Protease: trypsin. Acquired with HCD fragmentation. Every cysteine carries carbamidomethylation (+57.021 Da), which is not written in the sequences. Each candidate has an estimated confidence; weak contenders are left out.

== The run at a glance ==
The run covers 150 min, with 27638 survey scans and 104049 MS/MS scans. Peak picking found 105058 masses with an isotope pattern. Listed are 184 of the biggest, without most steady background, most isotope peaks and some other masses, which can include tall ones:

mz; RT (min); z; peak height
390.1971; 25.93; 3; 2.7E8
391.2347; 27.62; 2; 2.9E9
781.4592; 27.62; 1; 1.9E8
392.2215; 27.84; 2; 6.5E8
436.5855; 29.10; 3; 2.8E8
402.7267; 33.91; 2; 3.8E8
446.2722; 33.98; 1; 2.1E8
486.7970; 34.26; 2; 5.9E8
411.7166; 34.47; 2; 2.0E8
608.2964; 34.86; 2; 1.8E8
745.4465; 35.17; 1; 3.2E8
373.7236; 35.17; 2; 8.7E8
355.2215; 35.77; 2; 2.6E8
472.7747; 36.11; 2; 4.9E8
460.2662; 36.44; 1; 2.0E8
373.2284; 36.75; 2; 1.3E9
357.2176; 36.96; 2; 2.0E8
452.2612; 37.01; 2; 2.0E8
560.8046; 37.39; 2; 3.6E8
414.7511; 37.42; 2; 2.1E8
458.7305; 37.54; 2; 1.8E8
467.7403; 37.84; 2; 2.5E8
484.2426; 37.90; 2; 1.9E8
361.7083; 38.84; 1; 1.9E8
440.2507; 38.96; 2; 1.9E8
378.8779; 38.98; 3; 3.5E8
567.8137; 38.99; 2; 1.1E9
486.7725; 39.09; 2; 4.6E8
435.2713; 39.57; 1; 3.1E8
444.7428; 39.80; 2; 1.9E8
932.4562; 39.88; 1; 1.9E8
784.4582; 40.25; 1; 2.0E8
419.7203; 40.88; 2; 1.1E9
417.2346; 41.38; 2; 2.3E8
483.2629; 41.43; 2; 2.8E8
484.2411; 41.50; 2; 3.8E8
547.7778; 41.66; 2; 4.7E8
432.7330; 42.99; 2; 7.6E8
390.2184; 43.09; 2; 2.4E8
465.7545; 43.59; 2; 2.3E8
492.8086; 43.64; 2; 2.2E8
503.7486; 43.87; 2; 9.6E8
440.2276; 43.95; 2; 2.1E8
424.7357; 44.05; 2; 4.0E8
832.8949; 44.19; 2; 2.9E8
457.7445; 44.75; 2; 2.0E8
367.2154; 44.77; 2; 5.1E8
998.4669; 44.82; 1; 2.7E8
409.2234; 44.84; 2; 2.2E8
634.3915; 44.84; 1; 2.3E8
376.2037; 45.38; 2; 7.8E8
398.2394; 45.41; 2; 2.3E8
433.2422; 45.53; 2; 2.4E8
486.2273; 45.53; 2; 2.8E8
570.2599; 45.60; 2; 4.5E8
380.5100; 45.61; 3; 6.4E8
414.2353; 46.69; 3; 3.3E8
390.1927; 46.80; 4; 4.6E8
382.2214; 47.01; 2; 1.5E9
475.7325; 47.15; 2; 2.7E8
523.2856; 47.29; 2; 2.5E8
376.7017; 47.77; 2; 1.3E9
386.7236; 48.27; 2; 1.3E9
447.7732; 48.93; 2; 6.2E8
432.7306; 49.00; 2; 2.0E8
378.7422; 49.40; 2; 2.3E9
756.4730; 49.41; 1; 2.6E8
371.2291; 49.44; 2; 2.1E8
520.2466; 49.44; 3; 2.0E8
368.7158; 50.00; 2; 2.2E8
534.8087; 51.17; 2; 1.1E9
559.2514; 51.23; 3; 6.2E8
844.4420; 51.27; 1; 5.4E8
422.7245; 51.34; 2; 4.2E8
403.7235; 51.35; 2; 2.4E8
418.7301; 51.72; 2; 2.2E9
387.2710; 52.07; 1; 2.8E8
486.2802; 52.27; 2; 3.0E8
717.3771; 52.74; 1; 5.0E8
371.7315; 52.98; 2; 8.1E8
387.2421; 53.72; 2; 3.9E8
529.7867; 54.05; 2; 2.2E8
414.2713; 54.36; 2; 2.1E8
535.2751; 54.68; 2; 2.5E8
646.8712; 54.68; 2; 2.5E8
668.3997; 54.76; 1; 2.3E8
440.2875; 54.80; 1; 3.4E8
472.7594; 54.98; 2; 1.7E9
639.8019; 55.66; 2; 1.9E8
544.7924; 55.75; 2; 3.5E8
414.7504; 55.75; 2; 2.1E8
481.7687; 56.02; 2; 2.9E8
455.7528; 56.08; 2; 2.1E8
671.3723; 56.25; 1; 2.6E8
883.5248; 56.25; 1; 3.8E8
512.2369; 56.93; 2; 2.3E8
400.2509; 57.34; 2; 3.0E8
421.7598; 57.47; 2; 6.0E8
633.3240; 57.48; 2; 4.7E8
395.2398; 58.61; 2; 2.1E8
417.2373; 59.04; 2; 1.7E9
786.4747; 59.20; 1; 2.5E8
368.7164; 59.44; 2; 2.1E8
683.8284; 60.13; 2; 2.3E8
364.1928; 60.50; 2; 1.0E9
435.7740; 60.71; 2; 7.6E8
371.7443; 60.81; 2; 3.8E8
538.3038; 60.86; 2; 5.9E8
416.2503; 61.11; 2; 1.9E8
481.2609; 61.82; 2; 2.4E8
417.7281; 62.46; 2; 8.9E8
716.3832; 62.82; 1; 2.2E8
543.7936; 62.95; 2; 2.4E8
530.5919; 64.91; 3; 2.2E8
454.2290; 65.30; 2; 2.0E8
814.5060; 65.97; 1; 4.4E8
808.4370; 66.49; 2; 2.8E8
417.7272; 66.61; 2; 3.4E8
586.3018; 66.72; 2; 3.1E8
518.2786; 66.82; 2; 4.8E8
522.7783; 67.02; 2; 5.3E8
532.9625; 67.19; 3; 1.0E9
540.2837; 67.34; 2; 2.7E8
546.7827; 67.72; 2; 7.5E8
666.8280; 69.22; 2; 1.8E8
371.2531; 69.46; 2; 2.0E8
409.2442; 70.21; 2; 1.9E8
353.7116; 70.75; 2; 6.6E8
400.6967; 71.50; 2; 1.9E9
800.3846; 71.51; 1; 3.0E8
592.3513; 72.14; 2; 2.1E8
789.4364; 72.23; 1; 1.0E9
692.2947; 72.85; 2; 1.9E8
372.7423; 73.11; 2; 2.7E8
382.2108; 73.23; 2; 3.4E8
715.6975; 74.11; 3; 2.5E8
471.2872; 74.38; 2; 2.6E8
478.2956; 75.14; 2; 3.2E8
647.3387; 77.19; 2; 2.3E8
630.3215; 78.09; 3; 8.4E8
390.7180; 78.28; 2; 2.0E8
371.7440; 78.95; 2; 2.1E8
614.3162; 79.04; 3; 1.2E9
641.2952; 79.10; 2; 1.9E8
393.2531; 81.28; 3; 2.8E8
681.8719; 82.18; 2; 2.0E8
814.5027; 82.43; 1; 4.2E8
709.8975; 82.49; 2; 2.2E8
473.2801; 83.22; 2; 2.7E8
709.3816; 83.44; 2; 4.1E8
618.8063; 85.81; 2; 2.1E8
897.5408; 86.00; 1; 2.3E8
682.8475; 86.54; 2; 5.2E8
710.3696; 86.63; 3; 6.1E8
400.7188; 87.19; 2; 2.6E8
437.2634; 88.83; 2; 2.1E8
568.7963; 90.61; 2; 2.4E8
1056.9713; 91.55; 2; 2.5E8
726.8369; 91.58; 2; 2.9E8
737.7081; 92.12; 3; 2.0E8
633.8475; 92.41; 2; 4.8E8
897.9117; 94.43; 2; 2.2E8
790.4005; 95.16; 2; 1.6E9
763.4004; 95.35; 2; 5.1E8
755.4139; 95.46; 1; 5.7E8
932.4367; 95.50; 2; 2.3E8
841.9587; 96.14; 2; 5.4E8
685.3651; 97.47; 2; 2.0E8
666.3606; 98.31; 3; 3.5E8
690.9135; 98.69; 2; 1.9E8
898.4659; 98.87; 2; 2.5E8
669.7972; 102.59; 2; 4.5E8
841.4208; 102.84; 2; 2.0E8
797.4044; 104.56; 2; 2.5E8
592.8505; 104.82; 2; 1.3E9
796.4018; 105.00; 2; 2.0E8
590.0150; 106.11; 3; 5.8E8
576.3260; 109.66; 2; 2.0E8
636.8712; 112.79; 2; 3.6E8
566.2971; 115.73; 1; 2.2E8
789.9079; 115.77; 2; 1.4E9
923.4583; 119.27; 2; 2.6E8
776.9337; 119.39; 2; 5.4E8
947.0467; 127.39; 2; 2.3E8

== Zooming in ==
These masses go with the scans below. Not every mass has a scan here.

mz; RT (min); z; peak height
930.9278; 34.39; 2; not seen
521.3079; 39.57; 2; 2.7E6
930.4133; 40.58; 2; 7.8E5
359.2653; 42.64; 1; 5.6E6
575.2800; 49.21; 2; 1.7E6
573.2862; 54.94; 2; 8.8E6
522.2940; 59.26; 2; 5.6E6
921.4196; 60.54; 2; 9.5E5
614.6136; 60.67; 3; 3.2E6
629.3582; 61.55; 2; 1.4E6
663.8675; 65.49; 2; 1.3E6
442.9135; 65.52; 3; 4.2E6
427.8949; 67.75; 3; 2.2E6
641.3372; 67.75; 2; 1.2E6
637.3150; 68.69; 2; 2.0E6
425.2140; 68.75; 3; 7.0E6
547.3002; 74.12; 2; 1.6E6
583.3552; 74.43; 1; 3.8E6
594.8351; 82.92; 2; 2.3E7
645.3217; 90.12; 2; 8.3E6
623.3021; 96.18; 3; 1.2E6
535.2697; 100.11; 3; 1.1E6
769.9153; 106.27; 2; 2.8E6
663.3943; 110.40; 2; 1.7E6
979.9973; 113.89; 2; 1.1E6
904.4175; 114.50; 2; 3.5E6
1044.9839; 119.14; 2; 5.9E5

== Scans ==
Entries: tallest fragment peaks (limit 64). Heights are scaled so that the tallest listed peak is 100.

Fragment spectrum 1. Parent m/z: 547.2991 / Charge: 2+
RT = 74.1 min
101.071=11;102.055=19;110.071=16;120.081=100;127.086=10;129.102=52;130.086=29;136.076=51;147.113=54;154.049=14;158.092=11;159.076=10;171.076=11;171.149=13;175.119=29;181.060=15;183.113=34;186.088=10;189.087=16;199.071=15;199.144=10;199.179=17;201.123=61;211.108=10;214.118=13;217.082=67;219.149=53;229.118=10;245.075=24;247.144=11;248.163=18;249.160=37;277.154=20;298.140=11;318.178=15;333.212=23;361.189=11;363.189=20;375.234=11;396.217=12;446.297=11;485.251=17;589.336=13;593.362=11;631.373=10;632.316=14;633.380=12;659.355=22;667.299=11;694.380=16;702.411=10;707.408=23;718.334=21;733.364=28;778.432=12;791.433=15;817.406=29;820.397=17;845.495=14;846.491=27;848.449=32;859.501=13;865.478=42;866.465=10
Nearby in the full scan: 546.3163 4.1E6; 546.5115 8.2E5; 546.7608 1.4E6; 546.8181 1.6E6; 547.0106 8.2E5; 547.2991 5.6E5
Peak labels:
147.113 → y1 +K
333.212 → y3 +SV
446.297 → y4 +I
593.362 → y5 +F
707.408 → y6 +N
865.478 → y8 +SA
229.118 → b2 +EV
129.102 → y1-H2O
130.086 → y1-NH3
848.449 → y8-NH3
211.108 → b2-H2O
298.140 → b3-H2O
102.055 → a1
201.123 → a2
120.081 → F immonium
Interpretation: EVSANFISVK [confident, 99%]

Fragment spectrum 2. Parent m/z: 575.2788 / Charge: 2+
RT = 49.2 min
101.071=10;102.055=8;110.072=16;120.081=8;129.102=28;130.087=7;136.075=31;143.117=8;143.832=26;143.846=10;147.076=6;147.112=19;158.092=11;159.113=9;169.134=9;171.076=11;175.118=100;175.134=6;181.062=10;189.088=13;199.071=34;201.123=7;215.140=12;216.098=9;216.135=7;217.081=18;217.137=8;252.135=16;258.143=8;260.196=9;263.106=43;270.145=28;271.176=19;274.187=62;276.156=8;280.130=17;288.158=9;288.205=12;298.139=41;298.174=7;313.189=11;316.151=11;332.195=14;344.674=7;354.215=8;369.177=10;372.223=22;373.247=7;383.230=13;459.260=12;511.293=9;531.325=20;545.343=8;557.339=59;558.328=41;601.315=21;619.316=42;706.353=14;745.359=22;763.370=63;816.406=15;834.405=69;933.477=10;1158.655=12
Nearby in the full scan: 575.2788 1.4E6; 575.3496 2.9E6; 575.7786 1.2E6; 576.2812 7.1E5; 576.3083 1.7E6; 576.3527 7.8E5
Peak labels:
147.112 → y1 +K
332.195 → y3 +GQ
619.316 → y5 +PW(kyn)
706.353 → y6 +S
763.370 → y7 +G
834.405 → y8 +A
933.477 → y9 +V
217.081 → b2 +ES
316.151 → b3 +V
129.102 → y1-H2O
130.087 → y1-NH3
258.143 → y2-NH3
344.674 → y6-H2O++
745.359 → y7-H2O
816.406 → y8-H2O
199.071 → b2-H2O
298.139 → b3-H2O
369.177 → b4-H2O
102.055 → a1
189.088 → a2
288.158 → a3
216.098 → internal-AGS
101.071 → Q immonium
Interpretation: ESVAGSPW(kyn)GQK [probable, 90%]

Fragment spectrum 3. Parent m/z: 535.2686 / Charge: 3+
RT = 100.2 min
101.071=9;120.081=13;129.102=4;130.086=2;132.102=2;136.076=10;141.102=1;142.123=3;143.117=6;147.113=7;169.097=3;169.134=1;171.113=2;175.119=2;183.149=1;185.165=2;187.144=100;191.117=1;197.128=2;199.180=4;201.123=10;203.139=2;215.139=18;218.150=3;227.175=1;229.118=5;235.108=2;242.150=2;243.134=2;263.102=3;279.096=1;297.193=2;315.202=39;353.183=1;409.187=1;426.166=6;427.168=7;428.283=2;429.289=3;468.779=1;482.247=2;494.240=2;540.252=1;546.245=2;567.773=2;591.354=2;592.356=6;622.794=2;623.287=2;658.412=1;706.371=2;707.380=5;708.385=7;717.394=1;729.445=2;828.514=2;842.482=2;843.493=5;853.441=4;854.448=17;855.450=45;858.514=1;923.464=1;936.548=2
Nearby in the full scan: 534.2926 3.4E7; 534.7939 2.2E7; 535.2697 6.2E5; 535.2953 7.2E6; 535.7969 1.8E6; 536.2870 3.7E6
Peak labels:
175.119 → y1 +R
409.187 → y3 +SM(ox)
546.245 → y4 +H
494.240 → y8++
567.773 → y9++ +F
229.118 → b2 +DL
482.247 → y4-CH4SO
923.464 → y8-CH4SO
622.794 → y10-H2O++
623.287 → y10-NH3++
201.123 → a2
101.071 → Q immonium
120.081 → F immonium
Interpretation: DLLQFAEQIHSM(ox)R [probable, 90%]

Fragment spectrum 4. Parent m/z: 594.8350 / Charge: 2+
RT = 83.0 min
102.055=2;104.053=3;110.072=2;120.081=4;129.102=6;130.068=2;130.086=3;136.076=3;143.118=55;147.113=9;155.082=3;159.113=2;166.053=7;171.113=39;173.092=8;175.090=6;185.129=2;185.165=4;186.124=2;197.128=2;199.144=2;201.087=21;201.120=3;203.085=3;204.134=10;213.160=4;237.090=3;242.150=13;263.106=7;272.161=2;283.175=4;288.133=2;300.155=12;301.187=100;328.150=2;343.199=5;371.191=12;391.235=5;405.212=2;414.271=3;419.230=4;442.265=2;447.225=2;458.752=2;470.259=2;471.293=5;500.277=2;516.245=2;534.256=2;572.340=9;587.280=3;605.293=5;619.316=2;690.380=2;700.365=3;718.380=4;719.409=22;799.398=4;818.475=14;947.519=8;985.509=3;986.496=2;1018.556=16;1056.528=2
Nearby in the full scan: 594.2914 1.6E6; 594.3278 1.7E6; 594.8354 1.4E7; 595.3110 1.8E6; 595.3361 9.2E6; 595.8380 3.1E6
Peak labels:
147.113 → y1 +K
204.134 → y2 +G
301.187 → y3 +P
414.271 → y4 +I
471.293 → y5 +G
572.340 → y6 +T
719.409 → y7 +F
818.475 → y8 +V
947.519 → y9 +E
1018.556 → y10 +A
171.113 → b2 +AV
242.150 → b3 +A
371.191 → b4 +E
470.259 → b5 +V
718.380 → b7 +FT
129.102 → y1-H2O
130.086 → y1-NH3
186.124 → y2-H2O
283.175 → y3-H2O
700.365 → b7-H2O
143.118 → a2
343.199 → a4
442.265 → a5
690.380 → a7
155.082 → internal-PG
173.092 → internal-AE-CO
201.087 → internal-AE
272.161 → internal-TGI
300.155 → internal-VAE
405.212 → internal-VFTG
419.230 → internal-FTGI
447.225 → internal-AEVF
102.055 → E immonium
120.081 → F immonium
Interpretation: AVAEVFTGIPGK [confident, 99%]

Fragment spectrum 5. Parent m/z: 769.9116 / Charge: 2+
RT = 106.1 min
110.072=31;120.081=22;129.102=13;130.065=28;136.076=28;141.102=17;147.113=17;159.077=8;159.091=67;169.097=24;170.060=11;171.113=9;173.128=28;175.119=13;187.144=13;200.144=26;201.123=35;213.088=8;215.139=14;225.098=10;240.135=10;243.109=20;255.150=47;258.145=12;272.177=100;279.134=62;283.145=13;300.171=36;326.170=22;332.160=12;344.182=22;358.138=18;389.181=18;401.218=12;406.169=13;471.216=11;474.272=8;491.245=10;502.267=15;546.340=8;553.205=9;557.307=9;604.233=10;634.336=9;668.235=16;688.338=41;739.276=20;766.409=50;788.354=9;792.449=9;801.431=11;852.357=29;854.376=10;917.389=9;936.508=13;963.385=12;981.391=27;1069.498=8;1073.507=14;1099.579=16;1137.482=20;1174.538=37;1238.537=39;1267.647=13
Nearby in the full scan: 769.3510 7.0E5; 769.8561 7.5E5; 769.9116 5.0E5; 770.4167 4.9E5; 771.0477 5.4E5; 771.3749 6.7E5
Peak labels:
358.138 → y3 +HSD
471.216 → y4 +L
766.409 → y7 +PVV
936.508 → y9 +GI
1099.579 → y10 +Y
1267.647 → y12 +PA
634.336 → y12++
201.123 → b2 +SI
173.128 → a2
110.072 → H immonium
136.076 → Y immonium
Interpretation: SIAPAYGIPVVLHSD [confident, 99%]

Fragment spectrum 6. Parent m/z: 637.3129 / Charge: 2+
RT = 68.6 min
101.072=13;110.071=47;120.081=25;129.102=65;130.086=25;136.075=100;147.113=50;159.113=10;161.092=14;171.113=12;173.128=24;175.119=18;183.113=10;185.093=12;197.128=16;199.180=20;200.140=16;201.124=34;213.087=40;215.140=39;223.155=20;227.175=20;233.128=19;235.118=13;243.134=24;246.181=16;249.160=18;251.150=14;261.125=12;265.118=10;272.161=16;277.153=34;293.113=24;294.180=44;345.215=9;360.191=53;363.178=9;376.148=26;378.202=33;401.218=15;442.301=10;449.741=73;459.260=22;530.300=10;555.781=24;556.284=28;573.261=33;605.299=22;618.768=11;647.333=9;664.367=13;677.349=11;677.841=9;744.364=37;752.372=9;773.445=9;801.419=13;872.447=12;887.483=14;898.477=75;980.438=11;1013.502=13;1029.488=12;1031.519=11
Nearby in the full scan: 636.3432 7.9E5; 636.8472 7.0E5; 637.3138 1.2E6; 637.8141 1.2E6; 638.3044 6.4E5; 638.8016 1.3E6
Peak labels:
147.113 → y1 +K
294.180 → y2 +F
664.367 → y5 +QLE
801.419 → y6 +H
401.218 → y6++
898.477 → y7 +P
449.741 → y7++
1013.502 → y8 +D
555.781 → y9++ +P
261.125 → b2 +YP
376.148 → b3 +D
980.438 → b8
129.102 → y1-H2O
130.086 → y1-NH3
277.153 → y2-NH3
647.333 → y5-NH3
233.128 → a2
185.093 → internal-PD-CO
213.087 → internal-PD
215.140 → internal-LE-CO
235.118 → internal-PH
243.134 → internal-LE
363.178 → internal-PHQ
605.299 → internal-PHQLE
752.372 → internal-PHQLEF
101.072 → Q immonium
110.071 → H immonium
120.081 → F immonium
136.075 → Y immonium
556.284 → y9++ isotope
Interpretation: YPDPHQLEFK [confident, 99%]

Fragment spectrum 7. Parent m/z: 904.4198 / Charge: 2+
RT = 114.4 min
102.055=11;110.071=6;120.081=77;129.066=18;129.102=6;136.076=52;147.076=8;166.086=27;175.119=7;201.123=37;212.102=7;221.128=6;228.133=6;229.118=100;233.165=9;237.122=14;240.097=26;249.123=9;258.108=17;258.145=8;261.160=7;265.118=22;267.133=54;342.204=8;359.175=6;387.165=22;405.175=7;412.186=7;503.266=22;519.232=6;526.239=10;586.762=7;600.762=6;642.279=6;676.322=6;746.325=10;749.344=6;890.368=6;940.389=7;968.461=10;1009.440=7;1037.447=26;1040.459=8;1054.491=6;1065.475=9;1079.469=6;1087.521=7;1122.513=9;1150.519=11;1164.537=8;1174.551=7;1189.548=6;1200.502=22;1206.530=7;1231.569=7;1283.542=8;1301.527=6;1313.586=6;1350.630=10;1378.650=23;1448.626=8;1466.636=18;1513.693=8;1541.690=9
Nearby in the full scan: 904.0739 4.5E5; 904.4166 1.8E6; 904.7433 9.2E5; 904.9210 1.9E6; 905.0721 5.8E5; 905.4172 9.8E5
Peak labels:
166.086 → y1 +F
267.133 → y2 +T
1206.530 → y11
1466.636 → y13 +PY
229.118 → b2 +VE
342.204 → b3 +L
1087.521 → b10
1174.551 → b11 +S
1231.569 → b12 +G
1378.650 → b13 +F
1541.690 → b14 +Y
249.123 → y2-H2O
412.186 → y3-H2O
1448.626 → y13-H2O
201.123 → a2
129.066 → internal-GA
237.122 → internal-YT-CO
265.118 → internal-YT
526.239 → internal-PYGAH
102.055 → E immonium
110.071 → H immonium
120.081 → F immonium
136.076 → Y immonium
Interpretation: VELPYGAHGYSGFYTF [confident, 99%]

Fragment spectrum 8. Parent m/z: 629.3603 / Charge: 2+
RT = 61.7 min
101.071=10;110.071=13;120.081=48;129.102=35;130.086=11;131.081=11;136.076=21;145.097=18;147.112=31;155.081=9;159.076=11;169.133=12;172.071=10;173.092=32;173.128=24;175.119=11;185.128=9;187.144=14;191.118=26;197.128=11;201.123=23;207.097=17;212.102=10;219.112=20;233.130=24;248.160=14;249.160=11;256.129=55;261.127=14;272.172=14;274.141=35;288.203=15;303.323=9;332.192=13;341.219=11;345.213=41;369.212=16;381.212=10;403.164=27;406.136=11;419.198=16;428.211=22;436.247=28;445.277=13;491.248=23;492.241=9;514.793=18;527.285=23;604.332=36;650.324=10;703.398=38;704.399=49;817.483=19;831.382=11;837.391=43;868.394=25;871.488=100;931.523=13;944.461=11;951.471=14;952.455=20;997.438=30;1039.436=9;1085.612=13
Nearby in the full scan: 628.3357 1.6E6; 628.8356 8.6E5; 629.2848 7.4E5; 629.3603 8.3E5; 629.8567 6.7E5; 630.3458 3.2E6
Peak labels:
147.112 → y1 +K
248.160 → y2 +T
345.213 → y3 +P
871.488 → y9
436.247 → y9++
1085.612 → y11 +TL
173.092 → b2 +TA
274.141 → b3 +T
129.102 → y1-H2O
130.086 → y1-NH3
155.081 → b2-H2O
256.129 → b3-H2O
369.212 → b4-H2O
145.097 → a2
428.211 → internal-PSTAA
527.285 → internal-PSTAAV
Interpretation: TATLPSTAAVPTK [confident, 99%]

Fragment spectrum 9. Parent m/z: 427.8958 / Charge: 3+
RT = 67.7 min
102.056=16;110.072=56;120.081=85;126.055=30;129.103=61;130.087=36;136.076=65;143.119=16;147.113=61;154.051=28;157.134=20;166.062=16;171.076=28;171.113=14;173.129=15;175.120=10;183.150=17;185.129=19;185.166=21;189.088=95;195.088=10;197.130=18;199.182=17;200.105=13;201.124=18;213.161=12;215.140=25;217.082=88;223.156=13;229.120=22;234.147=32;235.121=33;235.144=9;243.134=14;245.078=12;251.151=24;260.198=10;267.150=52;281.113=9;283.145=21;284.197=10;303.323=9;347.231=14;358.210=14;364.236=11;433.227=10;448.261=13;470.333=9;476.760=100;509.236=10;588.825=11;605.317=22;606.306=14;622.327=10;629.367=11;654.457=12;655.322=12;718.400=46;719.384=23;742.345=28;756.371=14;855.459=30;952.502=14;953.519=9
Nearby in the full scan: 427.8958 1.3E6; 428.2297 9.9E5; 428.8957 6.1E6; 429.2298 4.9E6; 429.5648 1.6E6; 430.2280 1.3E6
Peak labels:
147.113 → y1 +K
234.147 → y2 +S
347.231 → y3 +L
605.317 → y5 +EE
718.400 → y6 +L
855.459 → y7 +H
476.760 → y8++ +P
217.082 → b2 +SE
129.103 → y1-H2O
130.087 → y1-NH3
189.088 → a2
509.236 → internal-HLEE
102.056 → E immonium
110.072 → H immonium
Interpretation: SELPHLEELSK [confident, 99%]

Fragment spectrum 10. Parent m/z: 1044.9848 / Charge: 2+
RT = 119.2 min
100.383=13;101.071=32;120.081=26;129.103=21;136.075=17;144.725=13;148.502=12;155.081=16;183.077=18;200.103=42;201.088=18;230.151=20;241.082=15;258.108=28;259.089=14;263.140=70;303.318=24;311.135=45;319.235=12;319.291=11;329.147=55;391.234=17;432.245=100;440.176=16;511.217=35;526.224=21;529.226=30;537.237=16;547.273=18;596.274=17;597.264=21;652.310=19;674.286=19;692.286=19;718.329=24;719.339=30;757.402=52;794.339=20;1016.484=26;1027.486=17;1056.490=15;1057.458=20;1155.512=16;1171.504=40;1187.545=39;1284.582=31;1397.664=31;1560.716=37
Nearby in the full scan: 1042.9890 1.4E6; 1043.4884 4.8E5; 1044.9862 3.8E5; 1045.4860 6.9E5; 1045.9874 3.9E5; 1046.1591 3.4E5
Peak labels:
263.140 → y2 +PF
391.234 → y3 +K
652.310 → y5 +CT
1056.490 → y9
1171.504 → y10 +D
1284.582 → y11 +L
1397.664 → y12 +L
1560.716 → y13 +Y
201.088 → b2 +EA
329.147 → b3 +Q
529.226 → b5 +EA
692.286 → b6 +Y
183.077 → b2-H2O
311.135 → b3-H2O
440.176 → b4-H2O
511.217 → b5-H2O
674.286 → b6-H2O
200.103 → internal-AQ
230.151 → internal-TK
258.108 → internal-QE
101.071 → Q immonium
120.081 → F immonium
136.075 → Y immonium
Interpretation: EAQEAYLLDFEGACTKPF [confident, 99%]

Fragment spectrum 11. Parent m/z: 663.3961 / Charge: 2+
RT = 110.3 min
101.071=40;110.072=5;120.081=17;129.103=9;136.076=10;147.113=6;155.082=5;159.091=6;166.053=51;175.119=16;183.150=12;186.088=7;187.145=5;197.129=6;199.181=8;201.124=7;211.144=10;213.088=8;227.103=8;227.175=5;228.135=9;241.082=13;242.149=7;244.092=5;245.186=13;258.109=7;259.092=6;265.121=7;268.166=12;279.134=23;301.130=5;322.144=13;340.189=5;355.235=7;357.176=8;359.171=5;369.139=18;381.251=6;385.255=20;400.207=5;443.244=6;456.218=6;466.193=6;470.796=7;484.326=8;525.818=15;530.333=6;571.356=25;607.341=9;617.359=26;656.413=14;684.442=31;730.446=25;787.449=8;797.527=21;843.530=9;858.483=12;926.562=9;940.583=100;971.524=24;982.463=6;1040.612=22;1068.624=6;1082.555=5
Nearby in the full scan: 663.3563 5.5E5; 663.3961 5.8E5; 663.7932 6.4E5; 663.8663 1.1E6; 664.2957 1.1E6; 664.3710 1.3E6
Peak labels:
175.119 → y1 +R
385.255 → y3 +PI
484.326 → y4 +V
571.356 → y5 +S
684.442 → y6 +L
797.527 → y7 +L
926.562 → y8 +E
1040.612 → y9 +N
155.082 → b2-H2O
268.166 → b3-H2O
357.176 → internal-LNE
Interpretation: ATLNELLSVPIR [confident, 99%]
Another precursor seems to contribute: EEQPLLSLIER [z=2] - b2 259.092, y4 530.333, y5 617.359, y6 730.446, y7 843.530, y8 940.583

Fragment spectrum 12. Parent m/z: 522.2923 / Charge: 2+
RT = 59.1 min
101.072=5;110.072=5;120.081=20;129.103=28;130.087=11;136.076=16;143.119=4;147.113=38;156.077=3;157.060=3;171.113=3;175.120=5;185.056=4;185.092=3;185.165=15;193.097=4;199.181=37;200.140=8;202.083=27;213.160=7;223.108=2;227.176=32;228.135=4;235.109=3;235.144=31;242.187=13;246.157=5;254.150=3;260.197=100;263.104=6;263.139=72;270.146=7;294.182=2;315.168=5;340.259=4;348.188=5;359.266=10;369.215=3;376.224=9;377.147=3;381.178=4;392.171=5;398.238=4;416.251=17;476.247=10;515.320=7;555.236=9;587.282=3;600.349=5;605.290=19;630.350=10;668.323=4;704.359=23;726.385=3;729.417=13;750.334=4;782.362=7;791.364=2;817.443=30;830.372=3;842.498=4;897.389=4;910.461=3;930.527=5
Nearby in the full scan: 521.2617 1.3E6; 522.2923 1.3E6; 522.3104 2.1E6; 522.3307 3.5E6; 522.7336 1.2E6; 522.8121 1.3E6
Peak labels:
147.113 → y1 +K
416.251 → y4 +PTA
515.320 → y5 +V
630.350 → y6 +D
729.417 → y7 +V
842.498 → y8 +I
202.083 → b2 +SN
315.168 → b3 +I
129.103 → y1-H2O
130.087 → y1-NH3
200.140 → y2-H2O
398.238 → y4-H2O
185.056 → b2-NH3
Interpretation: SNIVDVPTAK [confident, 99%]

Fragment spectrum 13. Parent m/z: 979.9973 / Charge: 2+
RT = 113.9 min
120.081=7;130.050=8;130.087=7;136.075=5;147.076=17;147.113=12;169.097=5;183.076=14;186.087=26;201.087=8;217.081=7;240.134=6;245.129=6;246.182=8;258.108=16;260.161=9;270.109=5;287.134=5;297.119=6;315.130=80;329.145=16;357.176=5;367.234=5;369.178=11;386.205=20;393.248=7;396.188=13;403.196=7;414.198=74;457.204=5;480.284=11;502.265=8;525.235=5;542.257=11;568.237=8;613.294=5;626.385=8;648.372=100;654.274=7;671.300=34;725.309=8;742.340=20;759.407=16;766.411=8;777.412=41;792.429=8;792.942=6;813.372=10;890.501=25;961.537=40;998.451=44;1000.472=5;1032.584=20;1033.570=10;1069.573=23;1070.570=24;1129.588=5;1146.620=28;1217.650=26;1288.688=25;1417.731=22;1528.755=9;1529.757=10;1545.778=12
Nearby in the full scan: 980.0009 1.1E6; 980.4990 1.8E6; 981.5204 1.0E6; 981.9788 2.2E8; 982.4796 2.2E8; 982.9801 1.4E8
Peak labels:
147.113 → y1 +K
246.182 → y2 +V
393.248 → y3 +F
480.284 → y4 +S
648.372 → y6 +PA
777.412 → y7 +E
890.501 → y8 +I
961.537 → y9 +A
1032.584 → y10 +A
1146.620 → y11 +N
1217.650 → y12 +A
1288.688 → y13 +A
1417.731 → y14 +E
1545.778 → y15 +Q
130.050 → b1 +(ac)-S
201.087 → b2 +A
315.130 → b3 +N
414.198 → b4 +V
542.257 → b5 +Q
671.300 → b6 +E
742.340 → b7 +A
813.372 → b8 +A
998.451 → b10 +NA
130.087 → y1-NH3
759.407 → y7-H2O
1129.588 → y11-NH3
1528.755 → y15-NH3
183.076 → b2-H2O
297.119 → b3-H2O
396.188 → b4-H2O
525.235 → b5-NH3
654.274 → b6-NH3
725.309 → b7-NH3
287.134 → a3
386.205 → a4
169.097 → internal-PA
186.087 → internal-AN
258.108 → internal-QE
329.145 → internal-QEA
357.176 → internal-VQE
403.196 → internal-PASF
502.265 → internal-PASFV
120.081 → F immonium
1529.757 → y15-NH3 isotope
Interpretation: (ac)-SANVQEAANAAIEPASFVK [confident, 99%]

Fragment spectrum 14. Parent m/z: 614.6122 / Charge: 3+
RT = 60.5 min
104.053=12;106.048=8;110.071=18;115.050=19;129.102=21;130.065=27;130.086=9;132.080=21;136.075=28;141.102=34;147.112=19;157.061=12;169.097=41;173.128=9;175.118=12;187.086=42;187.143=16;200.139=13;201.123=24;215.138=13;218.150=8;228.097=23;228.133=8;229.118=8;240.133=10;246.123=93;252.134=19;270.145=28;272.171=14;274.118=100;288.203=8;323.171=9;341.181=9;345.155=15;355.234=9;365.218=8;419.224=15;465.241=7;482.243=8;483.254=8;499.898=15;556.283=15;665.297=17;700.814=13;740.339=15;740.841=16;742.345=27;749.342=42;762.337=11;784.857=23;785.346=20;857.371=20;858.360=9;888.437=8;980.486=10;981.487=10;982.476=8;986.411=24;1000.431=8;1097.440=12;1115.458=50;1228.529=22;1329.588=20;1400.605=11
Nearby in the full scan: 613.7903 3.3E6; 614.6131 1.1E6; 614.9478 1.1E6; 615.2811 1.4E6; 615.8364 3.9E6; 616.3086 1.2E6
Peak labels:
147.112 → y1 +K
419.224 → y4 +NGT
556.283 → y5 +H
742.345 → y7 +GE
857.371 → y8 +D
986.411 → y9 +E
1115.458 → y10 +E
1228.529 → y11 +I
1329.588 → y12 +T
665.297 → y12++
700.814 → y13++ +A
749.342 → y14++ +P
499.898 → y14+++
784.857 → y15++ +A
274.118 → b2 +SW
345.155 → b3 +A
129.102 → y1-H2O
130.086 → y1-NH3
1097.440 → y10-H2O
740.339 → y14-H2O++
246.123 → a2
141.102 → internal-AP-CO
169.097 → internal-AP
187.143 → internal-TI-CO
215.138 → internal-TI
240.133 → internal-APA
252.134 → internal-PAT-H2O
270.145 → internal-PAT
341.181 → internal-APAT
110.071 → H immonium
740.841 → y14-H2O++ isotope
Interpretation: SWAPATIEEDGEHNGTK [confident, 99%]

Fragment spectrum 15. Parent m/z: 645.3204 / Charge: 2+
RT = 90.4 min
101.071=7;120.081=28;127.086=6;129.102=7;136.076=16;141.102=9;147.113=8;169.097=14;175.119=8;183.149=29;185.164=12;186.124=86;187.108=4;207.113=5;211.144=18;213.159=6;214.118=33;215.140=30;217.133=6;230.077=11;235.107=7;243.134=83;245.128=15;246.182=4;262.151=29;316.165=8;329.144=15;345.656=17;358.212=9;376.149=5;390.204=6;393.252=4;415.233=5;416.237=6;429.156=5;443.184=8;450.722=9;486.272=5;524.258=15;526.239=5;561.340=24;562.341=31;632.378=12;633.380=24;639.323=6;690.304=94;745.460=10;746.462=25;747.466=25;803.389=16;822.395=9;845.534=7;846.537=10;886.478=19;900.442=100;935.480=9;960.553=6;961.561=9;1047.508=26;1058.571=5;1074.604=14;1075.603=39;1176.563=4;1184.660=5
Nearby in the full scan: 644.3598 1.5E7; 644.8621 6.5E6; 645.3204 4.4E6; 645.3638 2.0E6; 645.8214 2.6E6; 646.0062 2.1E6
Peak labels:
175.119 → y1 +R
262.151 → y2 +S
690.304 → y6
345.656 → y6++
803.389 → y7 +L
900.442 → y8 +P
450.722 → y8++
1047.508 → y9 +F
524.258 → y9++
1176.563 → y10 +E
243.134 → b2 +IE
390.204 → b3 +F
215.140 → a2
183.149 → internal-PL-CO
211.144 → internal-PL
217.133 → internal-FP-CO
245.128 → internal-FP
358.212 → internal-FPL
120.081 → F immonium
Interpretation: IEFPLPSEDSR [confident, 99%]

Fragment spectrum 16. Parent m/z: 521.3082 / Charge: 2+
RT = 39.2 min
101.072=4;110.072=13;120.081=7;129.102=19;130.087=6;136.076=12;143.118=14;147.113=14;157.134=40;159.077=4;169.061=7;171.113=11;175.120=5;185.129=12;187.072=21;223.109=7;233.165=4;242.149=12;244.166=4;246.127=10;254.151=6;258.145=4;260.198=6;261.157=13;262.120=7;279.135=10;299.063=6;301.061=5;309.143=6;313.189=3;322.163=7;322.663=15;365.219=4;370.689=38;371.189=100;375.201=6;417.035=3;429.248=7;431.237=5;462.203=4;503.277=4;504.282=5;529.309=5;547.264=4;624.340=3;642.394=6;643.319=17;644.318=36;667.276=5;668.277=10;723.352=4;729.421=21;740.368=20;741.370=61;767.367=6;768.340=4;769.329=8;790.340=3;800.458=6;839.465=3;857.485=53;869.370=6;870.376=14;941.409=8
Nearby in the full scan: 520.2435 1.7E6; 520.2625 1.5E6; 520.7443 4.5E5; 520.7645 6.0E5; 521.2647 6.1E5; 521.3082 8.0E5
Peak labels:
147.113 → y1 +K
244.166 → y2 +P
529.309 → y4 +ER
642.394 → y5 +I
729.421 → y6 +S
365.219 → y6++
800.458 → y7 +A
857.485 → y8 +G
429.248 → y8++
185.129 → b2 +AI
242.149 → b3 +G
313.189 → b4 +A
129.102 → y1-H2O
130.087 → y1-NH3
839.465 → y8-H2O
624.340 → b7-H2O
157.134 → a2
Interpretation: AIGASIERPK [confident, 99%]

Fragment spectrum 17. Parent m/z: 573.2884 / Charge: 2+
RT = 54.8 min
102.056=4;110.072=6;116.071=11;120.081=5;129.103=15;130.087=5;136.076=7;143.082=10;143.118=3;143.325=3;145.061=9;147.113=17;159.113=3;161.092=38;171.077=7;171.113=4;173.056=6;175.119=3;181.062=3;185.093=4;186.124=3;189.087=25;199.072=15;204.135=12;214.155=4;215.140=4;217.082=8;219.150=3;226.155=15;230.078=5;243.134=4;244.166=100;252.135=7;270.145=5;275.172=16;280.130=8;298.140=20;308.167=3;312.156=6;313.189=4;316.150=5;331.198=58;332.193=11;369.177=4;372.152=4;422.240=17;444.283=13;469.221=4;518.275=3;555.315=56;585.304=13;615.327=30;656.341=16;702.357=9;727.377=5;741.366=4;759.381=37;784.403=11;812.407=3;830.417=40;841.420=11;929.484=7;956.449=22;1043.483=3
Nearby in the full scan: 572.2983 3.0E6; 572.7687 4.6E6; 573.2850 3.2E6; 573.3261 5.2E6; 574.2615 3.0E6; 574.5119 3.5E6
Compared with scan 2, the neutral mass is about 3.98 Da lighter. Shared peaks include scan 2's b2, b3, y1 and y3. Moved by the same mass: scan 2's y5 to 615.327, y6 to 702.357, y7 to 759.381, y8 to 830.417, y9 to 929.484.
Peak labels:
147.113 → y1 +K
275.172 → y2 +Q
332.193 → y3 +G
518.275 → y4 +W
615.327 → y5 +P
308.167 → y5++
702.357 → y6 +S
759.381 → y7 +G
830.417 → y8 +A
929.484 → y9 +V
217.082 → b2 +ES
316.150 → b3 +V
129.103 → y1-H2O
130.087 → y1-NH3
741.366 → y7-H2O
812.407 → y8-H2O
199.072 → b2-H2O
298.140 → b3-H2O
369.177 → b4-H2O
102.056 → a1
189.087 → a2
469.221 → internal-PWGQ
Interpretation: ESVAGSPWGQK [probable, 90%]

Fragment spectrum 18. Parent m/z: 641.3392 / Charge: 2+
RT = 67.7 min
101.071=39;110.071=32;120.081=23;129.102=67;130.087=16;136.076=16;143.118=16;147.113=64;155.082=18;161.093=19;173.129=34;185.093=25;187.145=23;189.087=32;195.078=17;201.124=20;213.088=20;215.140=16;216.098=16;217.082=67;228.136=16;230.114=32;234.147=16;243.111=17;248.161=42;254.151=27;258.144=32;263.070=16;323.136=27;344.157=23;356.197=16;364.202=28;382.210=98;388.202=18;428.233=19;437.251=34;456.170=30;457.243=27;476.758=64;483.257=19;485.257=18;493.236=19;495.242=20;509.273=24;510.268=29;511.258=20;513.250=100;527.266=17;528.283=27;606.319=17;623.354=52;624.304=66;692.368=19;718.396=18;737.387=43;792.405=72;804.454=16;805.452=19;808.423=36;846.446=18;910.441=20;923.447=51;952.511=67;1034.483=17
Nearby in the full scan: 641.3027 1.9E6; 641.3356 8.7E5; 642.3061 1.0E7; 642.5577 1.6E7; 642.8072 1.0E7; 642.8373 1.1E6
Same neutral mass as scan 9, in a different charge state and at about the same time. Shared peaks include scan 9's b2, y1, y2, y6 and y8++.
Peak labels:
147.113 → y1 +K
234.147 → y2 +S
718.396 → y6
428.233 → y7++ +H
952.511 → y8 +P
476.758 → y8++
217.082 → b2 +SE
129.102 → y1-H2O
130.087 → y1-NH3
189.087 → a2
110.071 → H immonium
Interpretation: SELPHLEELSK [confident, 99%]
Another precursor seems to contribute: ETQDALDNFTK [z=2] - y2 248.161, y4 509.273, y5 624.304, y6 737.387, y7 808.423, y8 923.447

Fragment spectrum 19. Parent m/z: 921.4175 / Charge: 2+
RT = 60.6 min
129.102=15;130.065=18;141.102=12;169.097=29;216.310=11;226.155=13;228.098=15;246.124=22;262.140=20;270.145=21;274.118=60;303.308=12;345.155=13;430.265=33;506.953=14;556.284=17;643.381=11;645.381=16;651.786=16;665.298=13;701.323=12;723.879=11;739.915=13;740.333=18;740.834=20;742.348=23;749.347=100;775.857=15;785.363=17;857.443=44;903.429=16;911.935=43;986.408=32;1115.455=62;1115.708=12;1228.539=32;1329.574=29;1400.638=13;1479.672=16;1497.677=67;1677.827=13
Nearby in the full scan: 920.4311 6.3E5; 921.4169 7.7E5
The same neutral mass as scan 14, in a different charge state and at about the same time. Shared peaks include scan 14's y5, y7, y9, y10, y11, y12, y12++ and y14++.
Peak labels:
556.284 → y5
742.348 → y7 +GE
986.408 → y9 +ED
1115.455 → y10 +E
1228.539 → y11 +I
1329.574 → y12 +T
665.298 → y12++
1400.638 → y13 +A
1497.677 → y14 +P
749.347 → y14++
274.118 → b2 +SW
345.155 → b3 +A
129.102 → y1-H2O
1479.672 → y14-H2O
740.333 → y14-H2O++
740.834 → y14-NH3++
775.857 → y15-H2O++
246.124 → a2
141.102 → internal-AP-CO
169.097 → internal-AP
270.145 → internal-PAT
Interpretation: SWAPATIEEDGEHNGTK [confident, 99%]

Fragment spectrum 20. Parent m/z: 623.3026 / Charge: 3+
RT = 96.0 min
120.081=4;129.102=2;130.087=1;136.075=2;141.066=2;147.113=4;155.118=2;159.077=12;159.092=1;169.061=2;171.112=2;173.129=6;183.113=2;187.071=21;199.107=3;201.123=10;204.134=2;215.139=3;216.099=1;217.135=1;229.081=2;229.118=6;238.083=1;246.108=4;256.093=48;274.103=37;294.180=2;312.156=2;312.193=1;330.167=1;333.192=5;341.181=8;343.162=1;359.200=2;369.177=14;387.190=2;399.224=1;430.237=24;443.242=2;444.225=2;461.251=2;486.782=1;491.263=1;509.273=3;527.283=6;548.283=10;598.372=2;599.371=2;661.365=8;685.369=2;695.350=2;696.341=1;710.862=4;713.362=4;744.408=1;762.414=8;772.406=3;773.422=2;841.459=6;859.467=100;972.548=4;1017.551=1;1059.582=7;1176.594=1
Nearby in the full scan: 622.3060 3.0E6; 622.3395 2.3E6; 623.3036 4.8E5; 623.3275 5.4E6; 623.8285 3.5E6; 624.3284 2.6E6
Peak labels:
147.113 → y1 +K
333.192 → y2 +W
461.251 → y3 +Q
548.283 → y4 +S
661.365 → y5 +L
762.414 → y6 +T
859.467 → y7 +P
430.237 → y7++
972.548 → y8 +L
486.782 → y8++
1059.582 → y9 +S
129.102 → y1-H2O
130.087 → y1-NH3
443.242 → y3-H2O
444.225 → y3-NH3
744.408 → y6-H2O
841.459 → y7-H2O
141.066 → internal-AS-H2O
159.077 → internal-AS
171.112 → internal-PT-CO
173.129 → internal-SL-CO
183.113 → internal-SL-H2O
187.071 → internal-DA
199.107 → internal-PT
201.123 → internal-SL
215.139 → internal-TL
216.099 → internal-SQ
256.093 → internal-DAS-H2O
274.103 → internal-DAS
294.180 → internal-LPT-H2O
312.193 → internal-LPT
387.190 → internal-DASL
399.224 → internal-SLPT
527.283 → internal-PTLSQ
713.362 → internal-PTLSQW
159.092 → W immonium
Interpretation: EM(ox)ESKDASLPTLSQWK via the M+2 peak [confident, 99%]

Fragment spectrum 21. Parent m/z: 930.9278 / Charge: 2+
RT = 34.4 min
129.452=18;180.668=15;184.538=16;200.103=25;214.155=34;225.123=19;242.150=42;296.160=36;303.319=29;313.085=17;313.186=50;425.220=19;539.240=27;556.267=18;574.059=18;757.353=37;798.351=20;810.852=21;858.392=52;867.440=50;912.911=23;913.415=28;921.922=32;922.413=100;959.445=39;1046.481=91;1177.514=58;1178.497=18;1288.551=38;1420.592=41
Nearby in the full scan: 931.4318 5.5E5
Peak labels:
757.353 → y8
858.392 → y9 +T
959.445 → y10 +T
1046.481 → y11 +S
1177.514 → y12 +M
1420.592 → y14 +DQ
242.150 → b2 +QL
313.186 → b3 +A
556.267 → b5 +QD
1288.551 → y13-NH3
225.123 → b2-NH3
296.160 → b3-NH3
539.240 → b5-NH3
798.351 → b7-NH3
214.155 → a2
921.922 → precursor-H2O++
922.413 → precursor-NH3++
200.103 → internal-AQ
Interpretation: QLAQDQMSTTGSNSAGHK [confident, 99%]

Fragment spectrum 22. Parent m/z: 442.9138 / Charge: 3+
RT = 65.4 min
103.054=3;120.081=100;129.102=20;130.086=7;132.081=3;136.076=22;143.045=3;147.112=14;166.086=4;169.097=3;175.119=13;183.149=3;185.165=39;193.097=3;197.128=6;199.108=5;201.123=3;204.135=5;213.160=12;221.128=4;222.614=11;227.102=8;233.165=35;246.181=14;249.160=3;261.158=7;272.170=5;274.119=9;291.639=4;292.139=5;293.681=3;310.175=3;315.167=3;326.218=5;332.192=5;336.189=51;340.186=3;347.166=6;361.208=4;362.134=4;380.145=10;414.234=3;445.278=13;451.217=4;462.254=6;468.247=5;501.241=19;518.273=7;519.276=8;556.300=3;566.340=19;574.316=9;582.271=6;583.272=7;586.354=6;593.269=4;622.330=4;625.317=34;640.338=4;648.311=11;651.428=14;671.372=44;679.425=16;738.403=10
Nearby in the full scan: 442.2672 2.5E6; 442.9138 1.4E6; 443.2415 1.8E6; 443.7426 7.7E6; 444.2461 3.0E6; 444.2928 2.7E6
Peak labels:
175.119 → y1 +R
347.166 → y3 +GD
222.614 → y4++ +P
501.241 → y5 +G
648.311 → y6 +F
566.340 → b6
679.425 → b7 +I
651.428 → a7
120.081 → F immonium
Interpretation: ALRPAGIFGPGDR [confident, 99%]

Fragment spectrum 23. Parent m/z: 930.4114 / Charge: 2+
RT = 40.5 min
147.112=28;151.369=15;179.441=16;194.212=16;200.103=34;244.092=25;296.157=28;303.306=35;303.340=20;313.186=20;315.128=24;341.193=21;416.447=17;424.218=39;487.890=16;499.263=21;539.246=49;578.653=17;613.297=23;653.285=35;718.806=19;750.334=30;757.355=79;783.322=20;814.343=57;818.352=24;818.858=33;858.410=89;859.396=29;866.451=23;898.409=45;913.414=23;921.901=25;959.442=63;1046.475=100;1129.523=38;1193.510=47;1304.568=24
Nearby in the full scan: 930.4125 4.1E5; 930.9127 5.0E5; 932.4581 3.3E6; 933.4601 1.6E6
Relative to scan 21, the neutral mass is about 1.03 Da lighter. Recurring here: scan 21's y8, y9, y10 and y11.
Peak labels:
147.112 → y1 +K
341.193 → y3 +GH
499.263 → y5 +SA
613.297 → y6 +N
757.355 → y8 +GS
858.410 → y9 +T
959.442 → y10 +T
1046.475 → y11 +S
1193.510 → y12 +M(ox)
718.806 → y14++ +DQ
818.352 → y16++ +AQ
296.157 → b3 +(pyro)-QLA
424.218 → b4 +Q
539.246 → b5 +D
814.343 → b7 +QM(ox)
1129.523 → y12-CH4SO
1304.568 → y13-NH3
750.334 → b7-CH4SO
898.409 → precursor-CH4SO++
921.901 → precursor-NH3++
200.103 → internal-AQ
244.092 → internal-QD
313.186 → internal-LAQ
315.128 → internal-AQD
818.858 → y16++ isotope
Interpretation: (pyro)-QLAQDQM(ox)STTGSNSAGHK [confident, 99%]

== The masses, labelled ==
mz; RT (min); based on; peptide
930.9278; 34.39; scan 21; QLAQDQMSTTGSNSAGHK
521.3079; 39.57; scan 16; AIGASIERPK
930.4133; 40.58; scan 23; (pyro)-QLAQDQM(ox)STTGSNSAGHK
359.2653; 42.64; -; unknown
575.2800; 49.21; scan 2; ESVAGSPW(kyn)GQK
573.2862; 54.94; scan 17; ESVAGSPWGQK
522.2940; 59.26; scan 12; SNIVDVPTAK
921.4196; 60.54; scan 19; SWAPATIEEDGEHNGTK
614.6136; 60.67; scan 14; SWAPATIEEDGEHNGTK
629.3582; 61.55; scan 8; TATLPSTAAVPTK
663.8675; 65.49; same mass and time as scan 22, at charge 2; ALRPAGIFGPGDR
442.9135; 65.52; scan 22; ALRPAGIFGPGDR
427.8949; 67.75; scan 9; SELPHLEELSK
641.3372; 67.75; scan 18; SELPHLEELSK
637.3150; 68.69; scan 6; YPDPHQLEFK
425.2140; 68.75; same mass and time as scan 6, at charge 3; YPDPHQLEFK
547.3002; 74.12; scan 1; EVSANFISVK
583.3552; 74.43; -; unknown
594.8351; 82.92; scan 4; AVAEVFTGIPGK
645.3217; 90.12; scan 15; IEFPLPSEDSR
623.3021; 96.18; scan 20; EM(ox)ESKDASLPTLSQWK via the M+2 peak
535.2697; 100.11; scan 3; DLLQFAEQIHSM(ox)R
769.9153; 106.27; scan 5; SIAPAYGIPVVLHSD
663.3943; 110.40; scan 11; ATLNELLSVPIR
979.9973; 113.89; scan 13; (ac)-SANVQEAANAAIEPASFVK
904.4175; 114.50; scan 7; VELPYGAHGYSGFYTF
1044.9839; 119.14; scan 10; EAQEAYLLDFEGACTKPF